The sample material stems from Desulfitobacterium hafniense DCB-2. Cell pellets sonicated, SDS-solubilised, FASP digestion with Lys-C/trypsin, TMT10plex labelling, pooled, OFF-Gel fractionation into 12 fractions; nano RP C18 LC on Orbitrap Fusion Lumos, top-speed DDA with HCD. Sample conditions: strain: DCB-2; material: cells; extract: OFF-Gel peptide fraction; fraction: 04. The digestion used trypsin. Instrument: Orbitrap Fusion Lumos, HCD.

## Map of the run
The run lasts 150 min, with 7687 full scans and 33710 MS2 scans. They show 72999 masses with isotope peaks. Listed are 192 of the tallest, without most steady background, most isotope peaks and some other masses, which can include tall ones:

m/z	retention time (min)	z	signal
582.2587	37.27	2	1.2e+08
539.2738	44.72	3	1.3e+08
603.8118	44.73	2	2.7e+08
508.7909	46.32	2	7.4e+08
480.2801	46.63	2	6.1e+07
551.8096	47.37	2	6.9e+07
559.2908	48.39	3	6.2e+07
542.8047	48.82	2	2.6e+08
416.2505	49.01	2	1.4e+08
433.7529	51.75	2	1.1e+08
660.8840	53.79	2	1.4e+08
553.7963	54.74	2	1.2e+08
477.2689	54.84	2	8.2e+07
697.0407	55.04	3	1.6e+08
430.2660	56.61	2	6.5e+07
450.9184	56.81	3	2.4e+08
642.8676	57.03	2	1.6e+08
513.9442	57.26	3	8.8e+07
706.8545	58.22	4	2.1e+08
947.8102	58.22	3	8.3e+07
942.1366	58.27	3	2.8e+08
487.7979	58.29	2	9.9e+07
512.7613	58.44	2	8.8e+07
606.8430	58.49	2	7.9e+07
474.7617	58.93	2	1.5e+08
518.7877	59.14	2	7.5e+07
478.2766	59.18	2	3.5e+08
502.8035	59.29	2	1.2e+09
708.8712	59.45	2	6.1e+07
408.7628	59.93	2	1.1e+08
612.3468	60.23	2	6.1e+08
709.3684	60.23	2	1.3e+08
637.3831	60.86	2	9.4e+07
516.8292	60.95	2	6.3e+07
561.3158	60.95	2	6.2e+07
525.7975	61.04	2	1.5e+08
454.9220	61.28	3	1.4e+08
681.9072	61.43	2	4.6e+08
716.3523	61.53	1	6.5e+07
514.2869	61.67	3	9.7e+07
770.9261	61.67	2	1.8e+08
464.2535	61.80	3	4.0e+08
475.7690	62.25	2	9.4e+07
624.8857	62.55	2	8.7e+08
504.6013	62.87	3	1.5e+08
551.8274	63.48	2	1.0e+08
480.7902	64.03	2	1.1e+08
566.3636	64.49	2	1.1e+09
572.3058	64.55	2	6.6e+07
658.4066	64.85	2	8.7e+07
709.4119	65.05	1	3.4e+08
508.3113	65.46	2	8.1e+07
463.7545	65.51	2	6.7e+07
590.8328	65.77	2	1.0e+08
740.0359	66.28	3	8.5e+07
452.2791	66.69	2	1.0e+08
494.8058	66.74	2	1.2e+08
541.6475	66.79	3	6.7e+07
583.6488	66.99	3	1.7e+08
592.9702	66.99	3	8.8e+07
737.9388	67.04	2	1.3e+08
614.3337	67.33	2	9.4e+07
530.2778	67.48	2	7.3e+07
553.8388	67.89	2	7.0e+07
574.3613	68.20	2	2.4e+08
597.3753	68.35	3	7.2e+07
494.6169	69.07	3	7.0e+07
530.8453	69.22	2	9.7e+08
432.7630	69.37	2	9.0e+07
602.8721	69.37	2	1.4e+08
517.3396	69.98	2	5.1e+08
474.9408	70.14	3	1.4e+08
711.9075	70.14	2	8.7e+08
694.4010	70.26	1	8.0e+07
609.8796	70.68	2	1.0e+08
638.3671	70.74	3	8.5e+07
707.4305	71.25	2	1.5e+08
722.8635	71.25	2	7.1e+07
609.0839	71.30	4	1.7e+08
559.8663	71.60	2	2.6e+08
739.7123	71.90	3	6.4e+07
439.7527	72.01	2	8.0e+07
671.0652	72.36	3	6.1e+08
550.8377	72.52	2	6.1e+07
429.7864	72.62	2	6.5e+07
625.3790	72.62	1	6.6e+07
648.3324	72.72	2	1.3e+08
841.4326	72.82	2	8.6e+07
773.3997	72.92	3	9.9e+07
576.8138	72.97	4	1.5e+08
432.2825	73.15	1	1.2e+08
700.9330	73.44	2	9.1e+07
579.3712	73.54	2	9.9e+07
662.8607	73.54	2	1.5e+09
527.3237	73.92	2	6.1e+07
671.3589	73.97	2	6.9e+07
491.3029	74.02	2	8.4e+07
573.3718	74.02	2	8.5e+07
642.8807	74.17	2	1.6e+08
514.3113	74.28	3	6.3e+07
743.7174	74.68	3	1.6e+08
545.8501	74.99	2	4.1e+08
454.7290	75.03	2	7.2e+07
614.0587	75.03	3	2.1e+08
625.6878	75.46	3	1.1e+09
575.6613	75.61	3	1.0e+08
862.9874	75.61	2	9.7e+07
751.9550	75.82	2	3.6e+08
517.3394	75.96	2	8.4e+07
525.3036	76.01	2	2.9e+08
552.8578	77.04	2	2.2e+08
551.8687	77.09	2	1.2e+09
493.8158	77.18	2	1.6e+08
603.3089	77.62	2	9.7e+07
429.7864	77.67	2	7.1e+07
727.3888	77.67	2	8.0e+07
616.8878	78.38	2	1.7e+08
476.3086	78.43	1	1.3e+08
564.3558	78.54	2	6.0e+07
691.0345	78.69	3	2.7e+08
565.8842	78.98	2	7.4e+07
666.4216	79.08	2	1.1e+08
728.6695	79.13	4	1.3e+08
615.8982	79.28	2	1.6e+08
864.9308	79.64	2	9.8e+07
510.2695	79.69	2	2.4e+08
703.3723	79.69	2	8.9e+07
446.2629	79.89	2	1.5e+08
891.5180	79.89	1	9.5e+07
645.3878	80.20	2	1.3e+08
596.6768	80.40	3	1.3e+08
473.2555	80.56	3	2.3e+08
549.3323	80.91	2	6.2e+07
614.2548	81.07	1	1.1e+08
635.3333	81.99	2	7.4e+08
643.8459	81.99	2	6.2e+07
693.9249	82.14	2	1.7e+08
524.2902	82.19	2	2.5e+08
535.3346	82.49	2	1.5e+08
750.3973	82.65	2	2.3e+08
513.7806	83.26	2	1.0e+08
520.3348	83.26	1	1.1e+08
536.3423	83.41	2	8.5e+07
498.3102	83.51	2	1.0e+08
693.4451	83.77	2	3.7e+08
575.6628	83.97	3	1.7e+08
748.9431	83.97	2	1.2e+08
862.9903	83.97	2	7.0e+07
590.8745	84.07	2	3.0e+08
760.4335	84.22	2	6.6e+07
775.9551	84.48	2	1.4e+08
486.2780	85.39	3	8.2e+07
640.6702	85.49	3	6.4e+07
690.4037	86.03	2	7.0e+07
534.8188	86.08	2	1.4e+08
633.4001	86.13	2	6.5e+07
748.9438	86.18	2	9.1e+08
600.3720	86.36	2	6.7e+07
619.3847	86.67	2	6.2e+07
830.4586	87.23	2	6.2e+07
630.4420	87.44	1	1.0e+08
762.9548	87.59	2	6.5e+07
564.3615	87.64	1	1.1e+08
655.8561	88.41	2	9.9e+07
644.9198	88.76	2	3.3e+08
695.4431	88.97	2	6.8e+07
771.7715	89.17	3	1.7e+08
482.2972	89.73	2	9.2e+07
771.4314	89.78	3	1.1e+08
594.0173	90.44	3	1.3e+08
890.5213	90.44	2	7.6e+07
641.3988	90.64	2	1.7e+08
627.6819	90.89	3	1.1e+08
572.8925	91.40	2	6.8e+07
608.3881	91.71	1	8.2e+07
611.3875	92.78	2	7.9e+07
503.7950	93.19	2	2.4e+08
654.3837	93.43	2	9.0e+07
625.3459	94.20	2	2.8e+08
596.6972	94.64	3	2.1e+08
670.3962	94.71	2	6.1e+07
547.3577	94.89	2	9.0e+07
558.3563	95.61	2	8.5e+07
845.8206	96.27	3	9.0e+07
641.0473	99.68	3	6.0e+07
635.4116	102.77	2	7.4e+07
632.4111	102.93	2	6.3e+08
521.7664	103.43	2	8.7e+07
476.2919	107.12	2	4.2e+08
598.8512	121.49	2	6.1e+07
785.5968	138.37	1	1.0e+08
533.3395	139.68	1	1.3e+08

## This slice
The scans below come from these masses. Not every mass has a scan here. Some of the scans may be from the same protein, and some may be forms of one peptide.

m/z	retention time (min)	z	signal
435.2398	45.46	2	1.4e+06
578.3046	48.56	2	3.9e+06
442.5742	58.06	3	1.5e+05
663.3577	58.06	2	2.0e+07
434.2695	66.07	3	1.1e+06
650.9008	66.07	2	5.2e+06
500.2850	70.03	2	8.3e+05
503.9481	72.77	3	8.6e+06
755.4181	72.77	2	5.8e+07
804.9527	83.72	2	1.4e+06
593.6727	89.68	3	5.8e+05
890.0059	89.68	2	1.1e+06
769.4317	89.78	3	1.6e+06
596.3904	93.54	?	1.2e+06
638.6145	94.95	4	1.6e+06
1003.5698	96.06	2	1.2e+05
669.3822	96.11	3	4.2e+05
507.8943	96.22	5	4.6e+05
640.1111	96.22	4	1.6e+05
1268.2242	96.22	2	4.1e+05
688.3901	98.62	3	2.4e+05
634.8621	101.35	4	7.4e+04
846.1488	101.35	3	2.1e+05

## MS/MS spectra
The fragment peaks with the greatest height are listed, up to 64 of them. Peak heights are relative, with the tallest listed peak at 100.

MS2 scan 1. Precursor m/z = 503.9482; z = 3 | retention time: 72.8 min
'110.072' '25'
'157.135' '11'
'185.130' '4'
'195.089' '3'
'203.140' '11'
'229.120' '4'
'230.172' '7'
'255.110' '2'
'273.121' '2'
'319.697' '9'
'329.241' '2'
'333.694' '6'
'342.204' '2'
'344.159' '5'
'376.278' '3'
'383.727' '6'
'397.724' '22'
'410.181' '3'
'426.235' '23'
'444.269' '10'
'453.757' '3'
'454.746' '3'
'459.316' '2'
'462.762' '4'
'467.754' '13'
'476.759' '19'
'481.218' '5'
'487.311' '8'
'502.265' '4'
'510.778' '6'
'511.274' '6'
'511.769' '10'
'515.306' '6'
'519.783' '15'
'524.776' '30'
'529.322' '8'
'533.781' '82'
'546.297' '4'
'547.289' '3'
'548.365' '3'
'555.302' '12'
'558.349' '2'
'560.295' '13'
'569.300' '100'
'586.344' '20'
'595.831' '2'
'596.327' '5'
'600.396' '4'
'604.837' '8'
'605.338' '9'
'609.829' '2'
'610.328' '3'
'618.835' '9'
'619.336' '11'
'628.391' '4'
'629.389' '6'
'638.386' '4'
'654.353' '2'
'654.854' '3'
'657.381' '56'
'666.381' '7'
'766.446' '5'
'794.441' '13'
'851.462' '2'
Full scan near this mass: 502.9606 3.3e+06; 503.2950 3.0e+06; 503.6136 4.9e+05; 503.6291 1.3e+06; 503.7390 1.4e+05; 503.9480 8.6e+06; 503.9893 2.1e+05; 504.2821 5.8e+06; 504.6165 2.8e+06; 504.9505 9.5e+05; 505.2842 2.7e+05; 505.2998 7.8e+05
Marked peaks:
y2: 203.14
b1: 329.24
b2: 444.27
b3: 515.31
b4: 586.34
b5: 657.38
b6: 794.44
b6^2: 397.72
b7: 851.46
b7^2: 426.24
b8^2: 476.76
b9^2: 533.78
b10^2: 569.30
b11^2: 618.84
b12^2: 654.35
y2-H2O: 185.13
b8-H2O^2: 467.75
b9-H2O^2: 524.78
b10-H2O^2: 560.30
b11-H2O^2: 609.83
a3: 487.31
a4: 558.35
a5: 629.39
a6: 766.45
int(HG): 195.09
int(GTN-H2O): 255.11
int(GTN): 273.12
int(GTNA): 344.16
int(HGTN): 410.18
Imm-H: 110.07
intact tag: 230.17
b11-H2O^2+i: 610.33
b11^2+i: 619.34
b12^2+i: 654.85
Peptide call: [TMT6plex]-VDAAAHGTNAVAIA (confidence 99%)
Source protein: Uncharacterized protein (Dhaf_3720, B8FRH6)

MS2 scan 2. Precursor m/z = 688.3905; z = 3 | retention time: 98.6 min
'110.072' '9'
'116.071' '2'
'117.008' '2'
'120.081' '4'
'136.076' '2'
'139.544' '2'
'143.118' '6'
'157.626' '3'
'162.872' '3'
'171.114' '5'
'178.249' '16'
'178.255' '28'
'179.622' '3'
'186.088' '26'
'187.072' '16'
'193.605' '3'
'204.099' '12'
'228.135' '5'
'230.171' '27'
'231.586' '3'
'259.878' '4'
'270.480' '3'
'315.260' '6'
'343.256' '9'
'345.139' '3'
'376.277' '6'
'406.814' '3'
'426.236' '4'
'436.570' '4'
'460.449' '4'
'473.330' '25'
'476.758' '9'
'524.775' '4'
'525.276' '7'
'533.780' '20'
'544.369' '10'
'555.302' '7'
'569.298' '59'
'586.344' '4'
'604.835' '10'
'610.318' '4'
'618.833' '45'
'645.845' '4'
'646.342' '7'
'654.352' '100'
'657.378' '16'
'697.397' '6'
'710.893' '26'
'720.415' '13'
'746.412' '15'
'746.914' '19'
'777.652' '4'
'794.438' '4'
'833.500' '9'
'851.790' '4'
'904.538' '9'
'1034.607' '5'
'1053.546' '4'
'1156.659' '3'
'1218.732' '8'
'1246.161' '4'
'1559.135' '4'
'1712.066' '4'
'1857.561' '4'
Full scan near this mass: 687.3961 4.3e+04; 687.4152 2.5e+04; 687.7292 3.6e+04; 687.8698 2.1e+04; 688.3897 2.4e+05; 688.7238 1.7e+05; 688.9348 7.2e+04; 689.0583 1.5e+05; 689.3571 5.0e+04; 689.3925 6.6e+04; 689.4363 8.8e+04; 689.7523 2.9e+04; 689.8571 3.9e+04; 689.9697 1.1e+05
Compared with scan 1, this peptide measures about 553.33 Da heavier. The peaks in common include scan 1's b5, b6, b7^2, b8^2, b9^2, b10^2, b11^2 and b12^2.
Marked peaks:
y2: 204.10
b4: 586.34
b5: 657.38
b6: 794.44
b7^2: 426.24
b8^2: 476.76
b9^2: 533.78
b10^2: 569.30
b11^2: 618.83
b12^2: 654.35
b13^2: 710.89
b14^2: 746.41
y2-H2O: 186.09
y2-NH3: 187.07
b9-H2O^2: 524.78
b11-NH3^2: 610.32
int(AV-CO): 143.12
int(AV): 171.11
int(VQ): 228.14
Imm-H: 110.07
intact tag: 230.17
b14^2+i: 746.91
Peptide call: [TMT6plex]-VDAAAHGTNAVAIAVVAVQG (confidence 99%)
Source protein: Uncharacterized protein (Dhaf_3720, B8FRH6)

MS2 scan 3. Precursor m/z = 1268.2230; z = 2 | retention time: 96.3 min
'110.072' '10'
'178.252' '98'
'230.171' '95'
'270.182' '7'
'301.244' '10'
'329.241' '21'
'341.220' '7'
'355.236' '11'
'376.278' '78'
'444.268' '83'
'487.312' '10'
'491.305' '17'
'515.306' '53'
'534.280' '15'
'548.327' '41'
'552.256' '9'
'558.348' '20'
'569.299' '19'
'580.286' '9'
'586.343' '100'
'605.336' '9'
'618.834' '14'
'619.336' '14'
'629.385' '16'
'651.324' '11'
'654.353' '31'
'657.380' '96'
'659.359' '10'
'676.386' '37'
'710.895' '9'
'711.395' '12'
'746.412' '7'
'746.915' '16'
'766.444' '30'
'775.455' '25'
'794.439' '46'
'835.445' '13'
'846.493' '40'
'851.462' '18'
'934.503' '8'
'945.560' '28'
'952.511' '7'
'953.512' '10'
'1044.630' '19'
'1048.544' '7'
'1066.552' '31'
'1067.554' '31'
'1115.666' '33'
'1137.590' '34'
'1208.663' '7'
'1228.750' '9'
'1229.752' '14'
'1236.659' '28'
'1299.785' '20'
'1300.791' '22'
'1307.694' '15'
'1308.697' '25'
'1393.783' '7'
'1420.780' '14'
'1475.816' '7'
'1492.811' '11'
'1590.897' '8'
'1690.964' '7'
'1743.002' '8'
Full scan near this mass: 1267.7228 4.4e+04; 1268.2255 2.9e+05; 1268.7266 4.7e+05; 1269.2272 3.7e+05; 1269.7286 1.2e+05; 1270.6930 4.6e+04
Relative to scan 2, the neutral mass is about 472.28 Da heavier. Shared peaks include scan 2's b4, b5, b6, b11^2, b12^2, b13^2 and b14^2. Moved by the same mass: that scan's y2 to 676.39 (y4 here).
Marked peaks:
y1: 376.28
y2: 491.31
y3: 548.33
y4: 676.39
y5: 775.46
y6: 846.49
y7: 945.56
y8: 1044.63
y9: 1115.67
y10: 1228.75
y11: 1299.79
b1: 329.24
b2: 444.27
b3: 515.31
b4: 586.34
b5: 657.38
b6: 794.44
b7: 851.46
b8: 952.51
b9: 1066.55
b10: 1137.59
b11: 1236.66
b11^2: 618.83
b12: 1307.69
b12^2: 654.35
b13: 1420.78
b13^2: 710.90
b14^2: 746.41
b15: 1590.90
y4-NH3: 659.36
b8-H2O: 934.50
b9-H2O: 1048.54
a1: 301.24
a3: 487.31
a4: 558.35
a5: 629.39
a6: 766.44
a11: 1208.66
int(AVV): 270.18
int(AVVA): 341.22
int(AVAI): 355.24
Imm-H: 110.07
intact tag: 230.17
b11^2+i: 619.34
b13^2+i: 711.40
b9+i: 1067.55
y11+i: 1300.79
Peptide call: [TMT6plex]-VDAAAHGTNAVAIAVVAVQGDK[TMT6plex] (confidence 99%)
Source protein: Uncharacterized protein (Dhaf_3720, B8FRH6)

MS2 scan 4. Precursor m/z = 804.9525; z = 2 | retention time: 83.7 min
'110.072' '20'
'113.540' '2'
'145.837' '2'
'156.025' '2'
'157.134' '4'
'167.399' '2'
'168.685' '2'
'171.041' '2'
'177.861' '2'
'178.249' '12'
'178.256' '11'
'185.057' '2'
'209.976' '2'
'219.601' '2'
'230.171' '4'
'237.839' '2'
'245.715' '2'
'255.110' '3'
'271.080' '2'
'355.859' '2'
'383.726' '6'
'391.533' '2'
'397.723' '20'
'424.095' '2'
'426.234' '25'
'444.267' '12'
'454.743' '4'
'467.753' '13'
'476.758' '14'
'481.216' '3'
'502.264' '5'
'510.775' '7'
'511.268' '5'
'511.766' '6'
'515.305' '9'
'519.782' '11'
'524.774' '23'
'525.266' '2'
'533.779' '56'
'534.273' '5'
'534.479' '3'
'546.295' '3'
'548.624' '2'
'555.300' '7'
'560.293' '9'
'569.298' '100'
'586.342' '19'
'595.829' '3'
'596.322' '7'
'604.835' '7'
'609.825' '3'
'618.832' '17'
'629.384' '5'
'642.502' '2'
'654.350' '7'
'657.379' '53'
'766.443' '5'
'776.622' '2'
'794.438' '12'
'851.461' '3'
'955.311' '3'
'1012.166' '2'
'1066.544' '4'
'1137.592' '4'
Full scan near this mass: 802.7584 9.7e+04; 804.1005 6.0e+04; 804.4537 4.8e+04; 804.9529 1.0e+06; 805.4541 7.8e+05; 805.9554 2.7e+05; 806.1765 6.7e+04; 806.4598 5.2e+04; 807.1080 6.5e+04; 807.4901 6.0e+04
Against scan 1, the neutral mass is about 99.07 Da heavier. Recurring here: that scan's b6, b7, b7^2, b8^2, b9^2, b10^2, b11^2 and b12^2.
Marked peaks:
b2: 444.27
b3: 515.31
b4: 586.34
b5: 657.38
b6: 794.44
b7: 851.46
b7^2: 426.23
b8^2: 476.76
b9: 1066.54
b9^2: 533.78
b10: 1137.59
b10^2: 569.30
b11^2: 618.83
b12^2: 654.35
b8-H2O^2: 467.75
b9-H2O^2: 524.77
b9-NH3^2: 525.27
b10-H2O^2: 560.29
b11-H2O^2: 609.83
a5: 629.38
a6: 766.44
Imm-H: 110.07
intact tag: 230.17
Peptide call: [TMT6plex]-VDAAAHGTNAVAIAV (confidence 99%)
Source protein: Uncharacterized protein (Dhaf_3720, B8FRH6)

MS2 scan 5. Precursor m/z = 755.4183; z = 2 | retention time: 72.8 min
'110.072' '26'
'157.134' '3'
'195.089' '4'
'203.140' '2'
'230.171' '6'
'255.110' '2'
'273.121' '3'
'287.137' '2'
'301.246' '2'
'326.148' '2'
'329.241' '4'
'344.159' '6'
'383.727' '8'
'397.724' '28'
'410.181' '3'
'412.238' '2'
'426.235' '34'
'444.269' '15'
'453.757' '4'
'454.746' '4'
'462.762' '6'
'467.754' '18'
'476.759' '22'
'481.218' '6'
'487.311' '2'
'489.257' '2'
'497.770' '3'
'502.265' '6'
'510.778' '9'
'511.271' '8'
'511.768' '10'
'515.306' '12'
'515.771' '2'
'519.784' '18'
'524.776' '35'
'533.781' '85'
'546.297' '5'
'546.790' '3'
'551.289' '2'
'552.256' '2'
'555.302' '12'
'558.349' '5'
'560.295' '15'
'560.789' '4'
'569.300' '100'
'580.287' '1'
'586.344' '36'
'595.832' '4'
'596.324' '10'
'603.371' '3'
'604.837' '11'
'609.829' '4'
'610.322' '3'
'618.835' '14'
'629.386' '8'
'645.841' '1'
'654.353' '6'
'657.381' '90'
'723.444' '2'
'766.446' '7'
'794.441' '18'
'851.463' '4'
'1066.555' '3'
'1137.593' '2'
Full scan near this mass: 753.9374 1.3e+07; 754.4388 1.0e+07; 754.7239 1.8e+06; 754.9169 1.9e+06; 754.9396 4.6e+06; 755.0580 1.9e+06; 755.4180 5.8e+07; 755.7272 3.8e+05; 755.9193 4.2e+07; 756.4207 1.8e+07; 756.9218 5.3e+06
The same neutral mass as scan 1, in a different charge state and at about the same time. Recurring here: that scan's b7, b7^2, b8^2, b9^2, b10^2, b11^2, b12^2 and y2.
Marked peaks:
y2: 203.14
b1: 329.24
b2: 444.27
b3: 515.31
b4: 586.34
b5: 657.38
b6: 794.44
b7: 851.46
b7^2: 426.24
b8^2: 476.76
b9: 1066.56
b9^2: 533.78
b10: 1137.59
b10^2: 569.30
b11^2: 618.84
b12^2: 654.35
b8-H2O^2: 467.75
b9-H2O^2: 524.78
b10-H2O^2: 560.30
b10-NH3^2: 560.79
b11-H2O^2: 609.83
b11-NH3^2: 610.32
b12-NH3^2: 645.84
a1: 301.25
a3: 487.31
a4: 558.35
a5: 629.39
a6: 766.45
int(HG): 195.09
int(GTN-H2O): 255.11
int(GTN): 273.12
int(TNA): 287.14
int(GTNA): 344.16
int(HGTN): 410.18
Imm-H: 110.07
intact tag: 230.17
Peptide call: [TMT6plex]-VDAAAHGTNAVAIA (confidence 99%)
Source protein: Uncharacterized protein (Dhaf_3720, B8FRH6)

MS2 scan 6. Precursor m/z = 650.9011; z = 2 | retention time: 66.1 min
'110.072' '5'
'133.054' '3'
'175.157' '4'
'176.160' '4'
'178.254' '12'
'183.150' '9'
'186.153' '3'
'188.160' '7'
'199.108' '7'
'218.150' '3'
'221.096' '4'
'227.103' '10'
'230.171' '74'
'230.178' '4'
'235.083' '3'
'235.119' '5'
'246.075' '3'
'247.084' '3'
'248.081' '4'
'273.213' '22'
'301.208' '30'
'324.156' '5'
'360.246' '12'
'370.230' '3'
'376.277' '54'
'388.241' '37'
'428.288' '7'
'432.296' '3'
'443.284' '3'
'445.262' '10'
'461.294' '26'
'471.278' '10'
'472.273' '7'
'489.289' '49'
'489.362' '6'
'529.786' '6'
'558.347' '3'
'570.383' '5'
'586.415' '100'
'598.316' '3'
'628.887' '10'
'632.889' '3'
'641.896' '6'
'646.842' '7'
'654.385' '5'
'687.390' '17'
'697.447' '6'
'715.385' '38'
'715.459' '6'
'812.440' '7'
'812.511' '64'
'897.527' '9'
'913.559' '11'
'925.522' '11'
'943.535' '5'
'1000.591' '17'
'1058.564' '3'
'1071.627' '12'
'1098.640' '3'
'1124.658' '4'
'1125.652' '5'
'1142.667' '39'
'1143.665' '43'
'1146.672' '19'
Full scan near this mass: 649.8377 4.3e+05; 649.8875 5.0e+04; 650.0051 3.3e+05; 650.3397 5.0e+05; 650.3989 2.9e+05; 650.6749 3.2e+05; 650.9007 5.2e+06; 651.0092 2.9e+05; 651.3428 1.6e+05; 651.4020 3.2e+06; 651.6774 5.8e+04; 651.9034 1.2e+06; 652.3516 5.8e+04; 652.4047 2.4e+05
Marked peaks:
y1: 376.28
y2: 489.36
y3: 586.42
y4: 715.46
y5: 812.51
y6: 913.56
y7: 1000.59
b1: 301.21
b2: 388.24
b3: 489.29
b5: 715.39
b6: 812.44
b7: 925.52
y4-H2O: 697.45
b2-H2O: 370.23
b3-H2O: 471.28
a1: 273.21
a2: 360.25
a3: 461.29
a5: 687.39
a7: 897.53
p-H2O^2: 641.90
int(TP): 199.11
int(PE): 227.10
int(PEP): 324.16
intact tag: 230.17
Peptide call: [TMT6plex]-ASTPEPIK[TMT6plex] (confidence 99%)
Source protein: Uncharacterized protein (Dhaf_3720, B8FRH6)

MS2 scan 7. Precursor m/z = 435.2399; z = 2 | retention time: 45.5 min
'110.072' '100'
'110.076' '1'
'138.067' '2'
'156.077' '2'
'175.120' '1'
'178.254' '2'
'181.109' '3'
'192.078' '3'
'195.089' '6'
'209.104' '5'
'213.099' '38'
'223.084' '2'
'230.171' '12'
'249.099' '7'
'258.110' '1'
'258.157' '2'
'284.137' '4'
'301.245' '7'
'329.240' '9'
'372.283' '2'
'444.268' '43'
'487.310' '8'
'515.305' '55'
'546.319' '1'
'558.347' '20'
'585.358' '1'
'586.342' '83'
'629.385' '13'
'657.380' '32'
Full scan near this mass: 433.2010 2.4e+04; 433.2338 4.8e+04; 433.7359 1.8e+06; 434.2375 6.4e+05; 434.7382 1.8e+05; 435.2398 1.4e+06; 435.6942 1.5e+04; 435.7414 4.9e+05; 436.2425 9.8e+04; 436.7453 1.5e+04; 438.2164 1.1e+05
Against scan 5, the neutral mass is about 640.36 Da lighter. The peaks in common include that scan's b1, b2, b3, b4 and b5.
Marked peaks:
y2: 213.10
y3: 284.14
b1: 329.24
b2: 444.27
b3: 515.31
b4: 586.34
b5: 657.38
y2-H2O: 195.09
a1: 301.25
a3: 487.31
a4: 558.35
a5: 629.39
int(AH-CO): 181.11
int(AH): 209.10
int(DAA): 258.11
Imm-H: 110.07
intact tag: 230.17
Peptide call: [TMT6plex]-VDAAAHG (confidence 95%)
Source protein: Uncharacterized protein (Dhaf_3720, B8FRH6)

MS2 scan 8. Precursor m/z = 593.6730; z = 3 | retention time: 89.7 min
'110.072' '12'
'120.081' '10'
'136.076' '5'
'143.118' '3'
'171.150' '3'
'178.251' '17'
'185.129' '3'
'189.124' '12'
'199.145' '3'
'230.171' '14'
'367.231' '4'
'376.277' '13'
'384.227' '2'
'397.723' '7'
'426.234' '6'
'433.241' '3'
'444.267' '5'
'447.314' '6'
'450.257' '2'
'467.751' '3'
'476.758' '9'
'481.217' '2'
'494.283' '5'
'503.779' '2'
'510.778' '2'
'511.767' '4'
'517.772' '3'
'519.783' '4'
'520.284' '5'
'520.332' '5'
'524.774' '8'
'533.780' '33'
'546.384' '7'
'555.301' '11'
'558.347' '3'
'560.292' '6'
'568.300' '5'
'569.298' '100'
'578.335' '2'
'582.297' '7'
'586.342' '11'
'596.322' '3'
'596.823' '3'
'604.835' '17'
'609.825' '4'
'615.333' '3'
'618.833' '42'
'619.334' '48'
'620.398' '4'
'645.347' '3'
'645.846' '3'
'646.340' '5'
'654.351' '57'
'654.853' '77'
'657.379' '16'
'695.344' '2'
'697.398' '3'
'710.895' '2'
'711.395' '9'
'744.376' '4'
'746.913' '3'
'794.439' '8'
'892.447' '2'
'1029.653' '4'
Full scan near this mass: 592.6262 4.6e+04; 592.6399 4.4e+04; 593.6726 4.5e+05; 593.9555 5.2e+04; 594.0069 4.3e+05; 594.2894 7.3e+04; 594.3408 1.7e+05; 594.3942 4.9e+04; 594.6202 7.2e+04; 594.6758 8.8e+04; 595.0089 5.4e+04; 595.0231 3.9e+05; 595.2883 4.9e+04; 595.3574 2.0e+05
Against scan 4, the neutral mass is about 170.11 Da heavier. Recurring here: that scan's b5, b6, b7^2, b8^2, b9^2, b10^2, b11^2 and b12^2.
Marked peaks:
y2: 189.12
b2: 444.27
b4: 586.34
b5: 657.38
b6: 794.44
b6^2: 397.72
b7^2: 426.23
b8^2: 476.76
b9^2: 533.78
b10^2: 569.30
b11^2: 618.83
b12^2: 654.35
b13^2: 710.90
b8-H2O^2: 467.75
b9-H2O^2: 524.77
b10-H2O^2: 560.29
b11-H2O^2: 609.83
b12-H2O^2: 645.35
a4: 558.35
int(VV-CO): 171.15
int(AI): 185.13
int(VV): 199.15
Imm-H: 110.07
intact tag: 230.17
b11^2+i: 619.33
b12-H2O^2+i: 645.85
b12^2+i: 654.85
Peptide call: [TMT6plex]-VDAAAHGTNAVAIAVVA (confidence 99%)
Source protein: Uncharacterized protein (Dhaf_3720, B8FRH6)

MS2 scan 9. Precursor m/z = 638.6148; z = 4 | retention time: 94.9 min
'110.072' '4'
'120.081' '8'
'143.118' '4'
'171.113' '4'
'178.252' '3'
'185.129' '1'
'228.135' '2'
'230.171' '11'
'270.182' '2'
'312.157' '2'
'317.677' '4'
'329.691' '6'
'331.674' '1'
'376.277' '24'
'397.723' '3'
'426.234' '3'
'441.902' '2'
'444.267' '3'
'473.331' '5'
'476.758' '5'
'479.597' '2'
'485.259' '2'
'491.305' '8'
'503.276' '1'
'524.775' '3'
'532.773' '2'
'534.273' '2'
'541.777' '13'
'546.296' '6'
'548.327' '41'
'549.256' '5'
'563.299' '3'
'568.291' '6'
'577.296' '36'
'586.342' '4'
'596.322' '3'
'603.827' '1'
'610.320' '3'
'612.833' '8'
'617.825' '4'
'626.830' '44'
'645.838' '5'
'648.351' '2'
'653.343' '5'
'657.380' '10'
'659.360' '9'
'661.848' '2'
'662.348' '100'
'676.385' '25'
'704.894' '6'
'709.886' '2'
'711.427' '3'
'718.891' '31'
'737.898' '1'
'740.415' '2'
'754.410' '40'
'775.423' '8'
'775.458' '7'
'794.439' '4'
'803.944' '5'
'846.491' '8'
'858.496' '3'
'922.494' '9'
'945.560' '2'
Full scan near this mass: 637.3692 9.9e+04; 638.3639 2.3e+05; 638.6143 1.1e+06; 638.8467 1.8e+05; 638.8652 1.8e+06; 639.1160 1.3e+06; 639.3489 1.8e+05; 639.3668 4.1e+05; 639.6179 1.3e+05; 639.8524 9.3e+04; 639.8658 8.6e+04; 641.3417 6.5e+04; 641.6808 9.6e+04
Marked peaks: no assignments
Peptide call: not identified

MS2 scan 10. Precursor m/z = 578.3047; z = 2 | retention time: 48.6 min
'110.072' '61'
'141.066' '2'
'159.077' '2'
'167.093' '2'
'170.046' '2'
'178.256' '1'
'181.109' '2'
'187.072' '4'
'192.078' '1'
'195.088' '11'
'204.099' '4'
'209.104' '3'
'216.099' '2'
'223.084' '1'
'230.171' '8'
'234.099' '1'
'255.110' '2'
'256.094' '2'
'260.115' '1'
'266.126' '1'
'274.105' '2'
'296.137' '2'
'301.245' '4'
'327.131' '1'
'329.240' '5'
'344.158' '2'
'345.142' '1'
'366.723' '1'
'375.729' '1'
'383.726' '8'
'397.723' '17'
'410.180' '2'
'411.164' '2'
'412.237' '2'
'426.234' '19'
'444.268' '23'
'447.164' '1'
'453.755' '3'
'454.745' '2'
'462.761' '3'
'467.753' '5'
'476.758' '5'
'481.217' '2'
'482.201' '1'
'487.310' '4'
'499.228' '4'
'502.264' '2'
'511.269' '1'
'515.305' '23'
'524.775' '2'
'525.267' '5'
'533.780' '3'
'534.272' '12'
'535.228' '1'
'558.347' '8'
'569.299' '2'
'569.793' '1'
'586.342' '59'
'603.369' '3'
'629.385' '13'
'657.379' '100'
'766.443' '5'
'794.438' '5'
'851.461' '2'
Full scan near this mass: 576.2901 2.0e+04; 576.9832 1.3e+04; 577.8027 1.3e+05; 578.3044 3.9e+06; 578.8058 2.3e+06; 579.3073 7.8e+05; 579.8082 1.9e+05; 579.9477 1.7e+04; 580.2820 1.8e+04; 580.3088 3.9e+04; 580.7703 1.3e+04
Compared with scan 7, this peptide measures about 286.13 Da heavier. Recurring here: scan 7's b1, b2, b3, b4 and b5. Moved by the same mass: scan 7's y2 to 499.23 (y5 here).
Marked peaks:
y2: 204.10
y5: 499.23
b1: 329.24
b2: 444.27
b3: 515.31
b4: 586.34
b5: 657.38
b6: 794.44
b6^2: 397.72
b7: 851.46
b7^2: 426.23
b8^2: 476.76
b9^2: 533.78
y2-NH3: 187.07
y4-H2O: 344.16
y4-NH3: 345.14
y5-H2O: 481.22
y5-NH3: 482.20
b8-H2O^2: 467.75
b9-H2O^2: 524.78
b9-NH3^2: 525.27
a1: 301.25
a3: 487.31
a4: 558.35
a5: 629.39
a6: 766.44
p-H2O^2: 569.30
p-NH3^2: 569.79
int(GT-H2O): 141.07
int(GT): 159.08
int(HG-CO): 167.09
int(AH-CO): 181.11
int(HG): 195.09
int(AH): 209.10
int(TN): 216.10
int(AHG): 266.13
int(HGT): 296.14
int(HGTN): 410.18
Imm-H: 110.07
intact tag: 230.17
Peptide call: [TMT6plex]-VDAAAHGTNA (confidence 99%)
Source protein: Uncharacterized protein (Dhaf_3720, B8FRH6)

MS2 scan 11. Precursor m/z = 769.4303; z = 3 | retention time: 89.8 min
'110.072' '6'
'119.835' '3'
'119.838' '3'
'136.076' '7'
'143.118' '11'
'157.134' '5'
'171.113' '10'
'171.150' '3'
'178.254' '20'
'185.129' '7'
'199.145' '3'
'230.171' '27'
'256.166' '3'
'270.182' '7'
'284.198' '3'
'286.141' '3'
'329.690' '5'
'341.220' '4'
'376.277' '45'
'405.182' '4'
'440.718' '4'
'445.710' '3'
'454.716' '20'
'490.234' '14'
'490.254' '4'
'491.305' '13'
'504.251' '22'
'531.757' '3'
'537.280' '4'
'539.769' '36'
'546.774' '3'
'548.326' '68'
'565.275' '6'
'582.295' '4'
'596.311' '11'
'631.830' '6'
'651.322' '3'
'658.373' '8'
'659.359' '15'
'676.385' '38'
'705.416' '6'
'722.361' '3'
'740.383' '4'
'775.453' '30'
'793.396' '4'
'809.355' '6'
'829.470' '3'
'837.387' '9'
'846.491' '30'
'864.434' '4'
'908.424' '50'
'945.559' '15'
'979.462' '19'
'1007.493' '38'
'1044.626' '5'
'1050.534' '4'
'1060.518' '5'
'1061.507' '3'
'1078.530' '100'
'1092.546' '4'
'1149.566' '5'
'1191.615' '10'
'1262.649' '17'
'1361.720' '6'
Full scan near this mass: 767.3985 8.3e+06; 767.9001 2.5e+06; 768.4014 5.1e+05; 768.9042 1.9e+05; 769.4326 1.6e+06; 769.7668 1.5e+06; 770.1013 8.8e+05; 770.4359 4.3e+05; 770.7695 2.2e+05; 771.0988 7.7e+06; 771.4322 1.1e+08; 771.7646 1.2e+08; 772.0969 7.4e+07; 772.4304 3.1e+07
Compared with scan 3, the neutral mass is about 229.16 Da lighter. Recurring here: scan 3's y1, y2, y3, y4, y5, y6, y7 and y8. Moved by the same mass: that scan's b3 to 286.14, b6 to 565.28, b9 to 837.39, b10 to 908.42, b11 to 1007.49.
Marked peaks:
y1: 376.28
y2: 491.31
y3: 548.33
y4: 676.39
y5: 775.45
y6: 846.49
y7: 945.56
y8: 1044.63
b3: 286.14
b6: 565.28
b9: 837.39
b10: 908.42
b10^2: 454.72
b11: 1007.49
b11^2: 504.25
b12: 1078.53
b12^2: 539.77
b13: 1191.62
b13^2: 596.31
b14: 1262.65
b14^2: 631.83
b15: 1361.72
y4-H2O: 658.37
y4-NH3: 659.36
y4-H2O^2: 329.69
y6-NH3: 829.47
b10-H2O^2: 445.71
b12-H2O: 1060.52
b12-NH3: 1061.51
a6: 537.28
a12: 1050.53
int(AV-CO): 143.12
int(AI-CO): 157.13
int(AV): 171.11
int(VV-CO): 171.15
int(AI): 185.13
int(VV): 199.15
int(AIA): 256.17
int(AVV): 270.18
int(VAI): 284.20
int(AVVA): 341.22
Imm-H: 110.07
intact tag: 230.17
Peptide call: VDAAAHGTNAVAIAVVAVQGDK[TMT6plex] (confidence 99%)
Source protein: Uncharacterized protein (Dhaf_3720, B8FRH6)

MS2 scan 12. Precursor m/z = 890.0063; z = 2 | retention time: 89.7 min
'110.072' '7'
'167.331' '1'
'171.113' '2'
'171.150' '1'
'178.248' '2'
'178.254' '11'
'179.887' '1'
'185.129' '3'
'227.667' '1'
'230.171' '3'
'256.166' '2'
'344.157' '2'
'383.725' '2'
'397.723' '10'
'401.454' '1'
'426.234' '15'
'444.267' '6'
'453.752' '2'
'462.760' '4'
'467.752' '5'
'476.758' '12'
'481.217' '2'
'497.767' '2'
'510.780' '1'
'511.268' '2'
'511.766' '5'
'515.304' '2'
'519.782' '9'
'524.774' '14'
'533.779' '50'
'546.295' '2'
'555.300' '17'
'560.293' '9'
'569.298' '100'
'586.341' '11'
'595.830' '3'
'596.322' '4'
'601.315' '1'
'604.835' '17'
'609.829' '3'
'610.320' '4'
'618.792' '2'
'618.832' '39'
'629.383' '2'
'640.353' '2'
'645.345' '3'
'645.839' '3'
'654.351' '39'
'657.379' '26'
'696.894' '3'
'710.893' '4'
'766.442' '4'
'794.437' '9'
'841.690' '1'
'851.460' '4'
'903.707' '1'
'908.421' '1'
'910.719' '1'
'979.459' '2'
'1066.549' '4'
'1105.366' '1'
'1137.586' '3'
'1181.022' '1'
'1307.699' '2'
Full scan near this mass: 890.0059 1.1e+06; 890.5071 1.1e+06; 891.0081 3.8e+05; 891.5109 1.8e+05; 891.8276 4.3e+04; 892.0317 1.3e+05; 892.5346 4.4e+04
The same neutral mass as scan 8, at another charge and at about the same time. Shared peaks include scan 8's b5, b6, b8^2, b9^2, b10^2, b11^2, b12^2 and b13^2.
Marked peaks:
b2: 444.27
b3: 515.30
b4: 586.34
b5: 657.38
b6: 794.44
b7: 851.46
b8^2: 476.76
b9: 1066.55
b9^2: 533.78
b10: 1137.59
b10^2: 569.30
b11^2: 618.83
b12: 1307.70
b12^2: 654.35
b13^2: 710.89
y2-H2O: 171.11
b8-H2O^2: 467.75
b9-H2O^2: 524.77
b10-H2O^2: 560.29
b11-H2O^2: 609.83
b11-NH3^2: 610.32
b12-H2O^2: 645.35
b12-NH3^2: 645.84
a5: 629.38
a6: 766.44
int(AI): 185.13
int(AIA): 256.17
int(GTNA): 344.16
Imm-H: 110.07
intact tag: 230.17
Peptide call: [TMT6plex]-VDAAAHGTNAVAIAVVA (confidence 99%)
Source protein: Uncharacterized protein (Dhaf_3720, B8FRH6)

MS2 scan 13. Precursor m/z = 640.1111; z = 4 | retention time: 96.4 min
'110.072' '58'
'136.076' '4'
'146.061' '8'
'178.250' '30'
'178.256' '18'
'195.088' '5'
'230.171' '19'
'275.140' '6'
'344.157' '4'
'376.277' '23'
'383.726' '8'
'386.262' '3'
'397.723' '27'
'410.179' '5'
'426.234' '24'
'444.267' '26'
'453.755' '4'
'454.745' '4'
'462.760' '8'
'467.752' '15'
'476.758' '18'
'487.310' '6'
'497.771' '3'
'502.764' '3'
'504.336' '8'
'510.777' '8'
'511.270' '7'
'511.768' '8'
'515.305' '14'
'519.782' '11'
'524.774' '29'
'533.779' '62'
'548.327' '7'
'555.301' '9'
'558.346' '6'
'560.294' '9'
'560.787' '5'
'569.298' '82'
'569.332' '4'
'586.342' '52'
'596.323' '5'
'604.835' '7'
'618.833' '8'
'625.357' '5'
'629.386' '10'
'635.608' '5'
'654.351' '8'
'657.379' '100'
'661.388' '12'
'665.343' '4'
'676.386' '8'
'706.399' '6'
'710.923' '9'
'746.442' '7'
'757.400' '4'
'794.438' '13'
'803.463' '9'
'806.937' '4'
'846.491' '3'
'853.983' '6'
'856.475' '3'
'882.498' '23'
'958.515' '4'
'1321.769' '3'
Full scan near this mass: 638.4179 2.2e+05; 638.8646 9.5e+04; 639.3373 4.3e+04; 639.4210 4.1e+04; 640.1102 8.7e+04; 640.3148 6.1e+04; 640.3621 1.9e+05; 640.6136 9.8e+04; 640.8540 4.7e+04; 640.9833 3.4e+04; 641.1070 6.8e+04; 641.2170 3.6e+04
Marked peaks: no assignments
Peptide call: no peptide assigned

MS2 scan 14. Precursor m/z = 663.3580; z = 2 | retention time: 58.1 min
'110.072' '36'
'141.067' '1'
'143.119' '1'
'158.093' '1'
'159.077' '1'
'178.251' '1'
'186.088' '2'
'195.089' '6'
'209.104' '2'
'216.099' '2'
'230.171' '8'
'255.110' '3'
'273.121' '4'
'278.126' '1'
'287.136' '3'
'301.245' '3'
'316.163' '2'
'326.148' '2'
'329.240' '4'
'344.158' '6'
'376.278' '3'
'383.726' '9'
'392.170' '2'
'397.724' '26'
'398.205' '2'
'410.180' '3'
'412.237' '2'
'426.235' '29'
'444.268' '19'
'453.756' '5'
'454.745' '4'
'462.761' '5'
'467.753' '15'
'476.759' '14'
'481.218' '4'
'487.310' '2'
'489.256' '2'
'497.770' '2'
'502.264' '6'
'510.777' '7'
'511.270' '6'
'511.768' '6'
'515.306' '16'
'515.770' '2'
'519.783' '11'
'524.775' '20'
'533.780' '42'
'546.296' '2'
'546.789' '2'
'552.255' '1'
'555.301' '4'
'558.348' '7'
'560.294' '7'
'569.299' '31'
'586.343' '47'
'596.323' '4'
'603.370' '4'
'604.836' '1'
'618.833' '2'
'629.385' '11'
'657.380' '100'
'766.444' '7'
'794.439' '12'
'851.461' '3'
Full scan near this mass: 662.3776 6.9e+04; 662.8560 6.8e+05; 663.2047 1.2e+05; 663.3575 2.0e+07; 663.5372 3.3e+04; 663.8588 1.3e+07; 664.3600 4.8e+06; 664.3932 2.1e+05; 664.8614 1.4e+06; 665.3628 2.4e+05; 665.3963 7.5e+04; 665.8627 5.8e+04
Compared with scan 10, the neutral mass is about 170.11 Da heavier. The peaks in common include scan 10's b4, b5, b6, b6^2, b7, b7^2, b8^2 and b9^2.
Marked peaks:
b1: 329.24
b2: 444.27
b3: 515.31
b4: 586.34
b5: 657.38
b6: 794.44
b6^2: 397.72
b7: 851.46
b7^2: 426.24
b8^2: 476.76
b9^2: 533.78
b10^2: 569.30
b11^2: 618.83
b8-H2O^2: 467.75
b9-H2O^2: 524.78
b10-H2O^2: 560.29
a1: 301.25
a3: 487.31
a4: 558.35
a5: 629.39
a6: 766.44
int(GT-H2O): 141.07
int(NA-CO): 158.09
int(GT): 159.08
int(NA): 186.09
int(HG): 195.09
int(AH): 209.10
int(TN): 216.10
int(GTN-H2O): 255.11
int(GTN): 273.12
int(TNA): 287.14
int(GTNA): 344.16
int(HGTN): 410.18
Imm-H: 110.07
intact tag: 230.17
Peptide call: [TMT6plex]-VDAAAHGTNAVA (confidence 99%)
Source protein: Uncharacterized protein (Dhaf_3720, B8FRH6)

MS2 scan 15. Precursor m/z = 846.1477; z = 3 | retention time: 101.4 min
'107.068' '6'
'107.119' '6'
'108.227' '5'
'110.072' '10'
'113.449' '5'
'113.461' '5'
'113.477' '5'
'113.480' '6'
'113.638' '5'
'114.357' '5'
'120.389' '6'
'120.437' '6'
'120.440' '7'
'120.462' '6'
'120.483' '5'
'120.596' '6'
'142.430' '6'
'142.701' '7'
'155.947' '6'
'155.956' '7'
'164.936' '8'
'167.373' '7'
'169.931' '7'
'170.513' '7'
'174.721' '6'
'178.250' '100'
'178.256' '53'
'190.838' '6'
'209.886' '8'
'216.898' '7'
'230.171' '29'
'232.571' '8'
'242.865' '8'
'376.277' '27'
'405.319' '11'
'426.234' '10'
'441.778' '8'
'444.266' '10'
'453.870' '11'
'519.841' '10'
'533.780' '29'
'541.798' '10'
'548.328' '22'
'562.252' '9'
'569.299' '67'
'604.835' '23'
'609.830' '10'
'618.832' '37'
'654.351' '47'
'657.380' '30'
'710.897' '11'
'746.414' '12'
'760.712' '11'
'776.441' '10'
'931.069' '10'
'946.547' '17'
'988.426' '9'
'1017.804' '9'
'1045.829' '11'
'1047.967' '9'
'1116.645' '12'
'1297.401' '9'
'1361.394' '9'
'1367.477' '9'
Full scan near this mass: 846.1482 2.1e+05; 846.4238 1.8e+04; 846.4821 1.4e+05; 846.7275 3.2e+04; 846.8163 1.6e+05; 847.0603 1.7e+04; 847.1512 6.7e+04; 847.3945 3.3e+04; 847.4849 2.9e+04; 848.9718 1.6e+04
Relative to scan 3, this peptide measures about 0.99 Da heavier. Recurring here: scan 3's b2, b5, b11^2, b12^2, b13^2, b14^2, y1 and y3. Moved by the same mass: that scan's y5 to 776.44, y7 to 946.55, y9 to 1116.65.
Marked peaks:
y1: 376.28
y3: 548.33
y5: 776.44
y7: 946.55
y9: 1116.65
b2: 444.27
b5: 657.38
b7^2: 426.23
b9^2: 533.78
b10^2: 569.30
b11^2: 618.83
b12^2: 654.35
b13^2: 710.90
b14^2: 746.41
b11-H2O^2: 609.83
Imm-H: 110.07
intact tag: 230.17
Peptide call: [TMT6plex]-VDAAAHGTNAVAIAVVAVQ[Deamidated]GDK[TMT6plex] (confidence 98%)
Source protein: Uncharacterized protein (Dhaf_3720, B8FRH6)

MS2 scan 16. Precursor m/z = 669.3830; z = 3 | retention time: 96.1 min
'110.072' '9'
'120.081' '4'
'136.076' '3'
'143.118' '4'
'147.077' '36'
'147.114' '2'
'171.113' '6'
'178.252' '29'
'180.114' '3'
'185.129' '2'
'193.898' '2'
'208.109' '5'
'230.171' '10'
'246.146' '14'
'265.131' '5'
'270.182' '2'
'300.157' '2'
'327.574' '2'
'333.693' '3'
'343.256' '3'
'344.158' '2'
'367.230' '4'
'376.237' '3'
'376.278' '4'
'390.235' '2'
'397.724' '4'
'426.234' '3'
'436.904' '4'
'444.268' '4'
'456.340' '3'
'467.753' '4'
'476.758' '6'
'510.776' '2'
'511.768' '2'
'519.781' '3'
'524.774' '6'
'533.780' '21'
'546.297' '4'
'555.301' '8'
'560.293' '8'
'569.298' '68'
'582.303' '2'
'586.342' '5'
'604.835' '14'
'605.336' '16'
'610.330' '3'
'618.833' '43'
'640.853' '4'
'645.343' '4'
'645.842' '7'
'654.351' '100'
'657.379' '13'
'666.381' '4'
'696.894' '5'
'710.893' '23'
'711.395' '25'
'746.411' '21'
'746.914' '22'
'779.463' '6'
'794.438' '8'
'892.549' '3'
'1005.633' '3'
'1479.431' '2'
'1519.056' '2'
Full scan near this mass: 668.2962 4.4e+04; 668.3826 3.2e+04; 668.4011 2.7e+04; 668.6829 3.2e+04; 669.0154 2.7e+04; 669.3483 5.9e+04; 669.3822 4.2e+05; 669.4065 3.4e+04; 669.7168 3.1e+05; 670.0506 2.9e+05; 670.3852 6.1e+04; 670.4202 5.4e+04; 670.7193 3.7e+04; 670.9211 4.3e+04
Relative to scan 2, this peptide measures about 57.02 Da lighter. Shared peaks include that scan's b7^2, b8^2, b9^2, b10^2, b11^2, b12^2, b13^2 and b14^2. Moved by the same mass: scan 2's y2 to 147.08 (y1 here).
Marked peaks:
y1: 147.08
y2: 246.15
b2: 444.27
b4: 586.34
b5: 657.38
b6: 794.44
b6^2: 397.72
b7^2: 426.23
b8^2: 476.76
b9^2: 533.78
b10^2: 569.30
b11^2: 618.83
b12^2: 654.35
b13^2: 710.89
b14^2: 746.41
y3-NH3: 300.16
y14-H2O^2: 666.38
b8-H2O^2: 467.75
b9-H2O^2: 524.77
b10-H2O^2: 560.29
b12-H2O^2: 645.34
b12-NH3^2: 645.84
int(AV-CO): 143.12
int(AV): 171.11
int(AI): 185.13
int(AVV): 270.18
int(GTNA): 344.16
Imm-H: 110.07
intact tag: 230.17
b13^2+i: 711.40
b14^2+i: 746.91
Peptide call: [TMT6plex]-VDAAAHGTNAVAIAVVAVQ (confidence 99%)
Source protein: Uncharacterized protein (Dhaf_3720, B8FRH6)

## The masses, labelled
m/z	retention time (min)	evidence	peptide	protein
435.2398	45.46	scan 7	[TMT6plex]-VDAAAHG	Uncharacterized protein (B8FRH6)
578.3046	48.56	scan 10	[TMT6plex]-VDAAAHGTNA	Uncharacterized protein (B8FRH6)
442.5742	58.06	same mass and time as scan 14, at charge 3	[TMT6plex]-VDAAAHGTNAVA	Uncharacterized protein (B8FRH6)
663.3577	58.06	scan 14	[TMT6plex]-VDAAAHGTNAVA	Uncharacterized protein (B8FRH6)
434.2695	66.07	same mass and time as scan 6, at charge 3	[TMT6plex]-ASTPEPIK[TMT6plex]	Uncharacterized protein (B8FRH6)
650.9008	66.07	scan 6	[TMT6plex]-ASTPEPIK[TMT6plex]	Uncharacterized protein (B8FRH6)
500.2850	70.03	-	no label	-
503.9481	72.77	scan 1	[TMT6plex]-VDAAAHGTNAVAIA	Uncharacterized protein (B8FRH6)
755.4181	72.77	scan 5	[TMT6plex]-VDAAAHGTNAVAIA	Uncharacterized protein (B8FRH6)
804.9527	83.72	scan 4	[TMT6plex]-VDAAAHGTNAVAIAV	Uncharacterized protein (B8FRH6)
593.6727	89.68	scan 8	[TMT6plex]-VDAAAHGTNAVAIAVVA	Uncharacterized protein (B8FRH6)
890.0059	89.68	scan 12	[TMT6plex]-VDAAAHGTNAVAIAVVA	Uncharacterized protein (B8FRH6)
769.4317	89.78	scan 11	VDAAAHGTNAVAIAVVAVQGDK[TMT6plex]	Uncharacterized protein (B8FRH6)
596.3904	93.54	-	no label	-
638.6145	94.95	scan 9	no label	-
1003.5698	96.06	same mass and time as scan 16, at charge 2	[TMT6plex]-VDAAAHGTNAVAIAVVAVQ	Uncharacterized protein (B8FRH6)
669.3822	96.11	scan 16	[TMT6plex]-VDAAAHGTNAVAIAVVAVQ	Uncharacterized protein (B8FRH6)
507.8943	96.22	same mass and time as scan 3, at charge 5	[TMT6plex]-VDAAAHGTNAVAIAVVAVQGDK[TMT6plex]	Uncharacterized protein (B8FRH6)
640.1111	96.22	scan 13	no label	-
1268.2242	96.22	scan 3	[TMT6plex]-VDAAAHGTNAVAIAVVAVQGDK[TMT6plex]	Uncharacterized protein (B8FRH6)
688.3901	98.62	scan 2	[TMT6plex]-VDAAAHGTNAVAIAVVAVQG	Uncharacterized protein (B8FRH6)
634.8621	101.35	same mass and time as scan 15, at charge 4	[TMT6plex]-VDAAAHGTNAVAIAVVAVQ[Deamidated]GDK[TMT6plex]	Uncharacterized protein (B8FRH6)
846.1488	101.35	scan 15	[TMT6plex]-VDAAAHGTNAVAIAVVAVQ[Deamidated]GDK[TMT6plex]	Uncharacterized protein (B8FRH6)

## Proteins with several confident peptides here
- Scans 1, 2, 3, 4, 5, 6, 7, 8, 10, 11, 12, 14, 15 and 16: 10 peptides of Uncharacterized protein (Dhaf_3720, B8FRH6). These scans cover residues 30-37 and 41-62 of its 183 residues.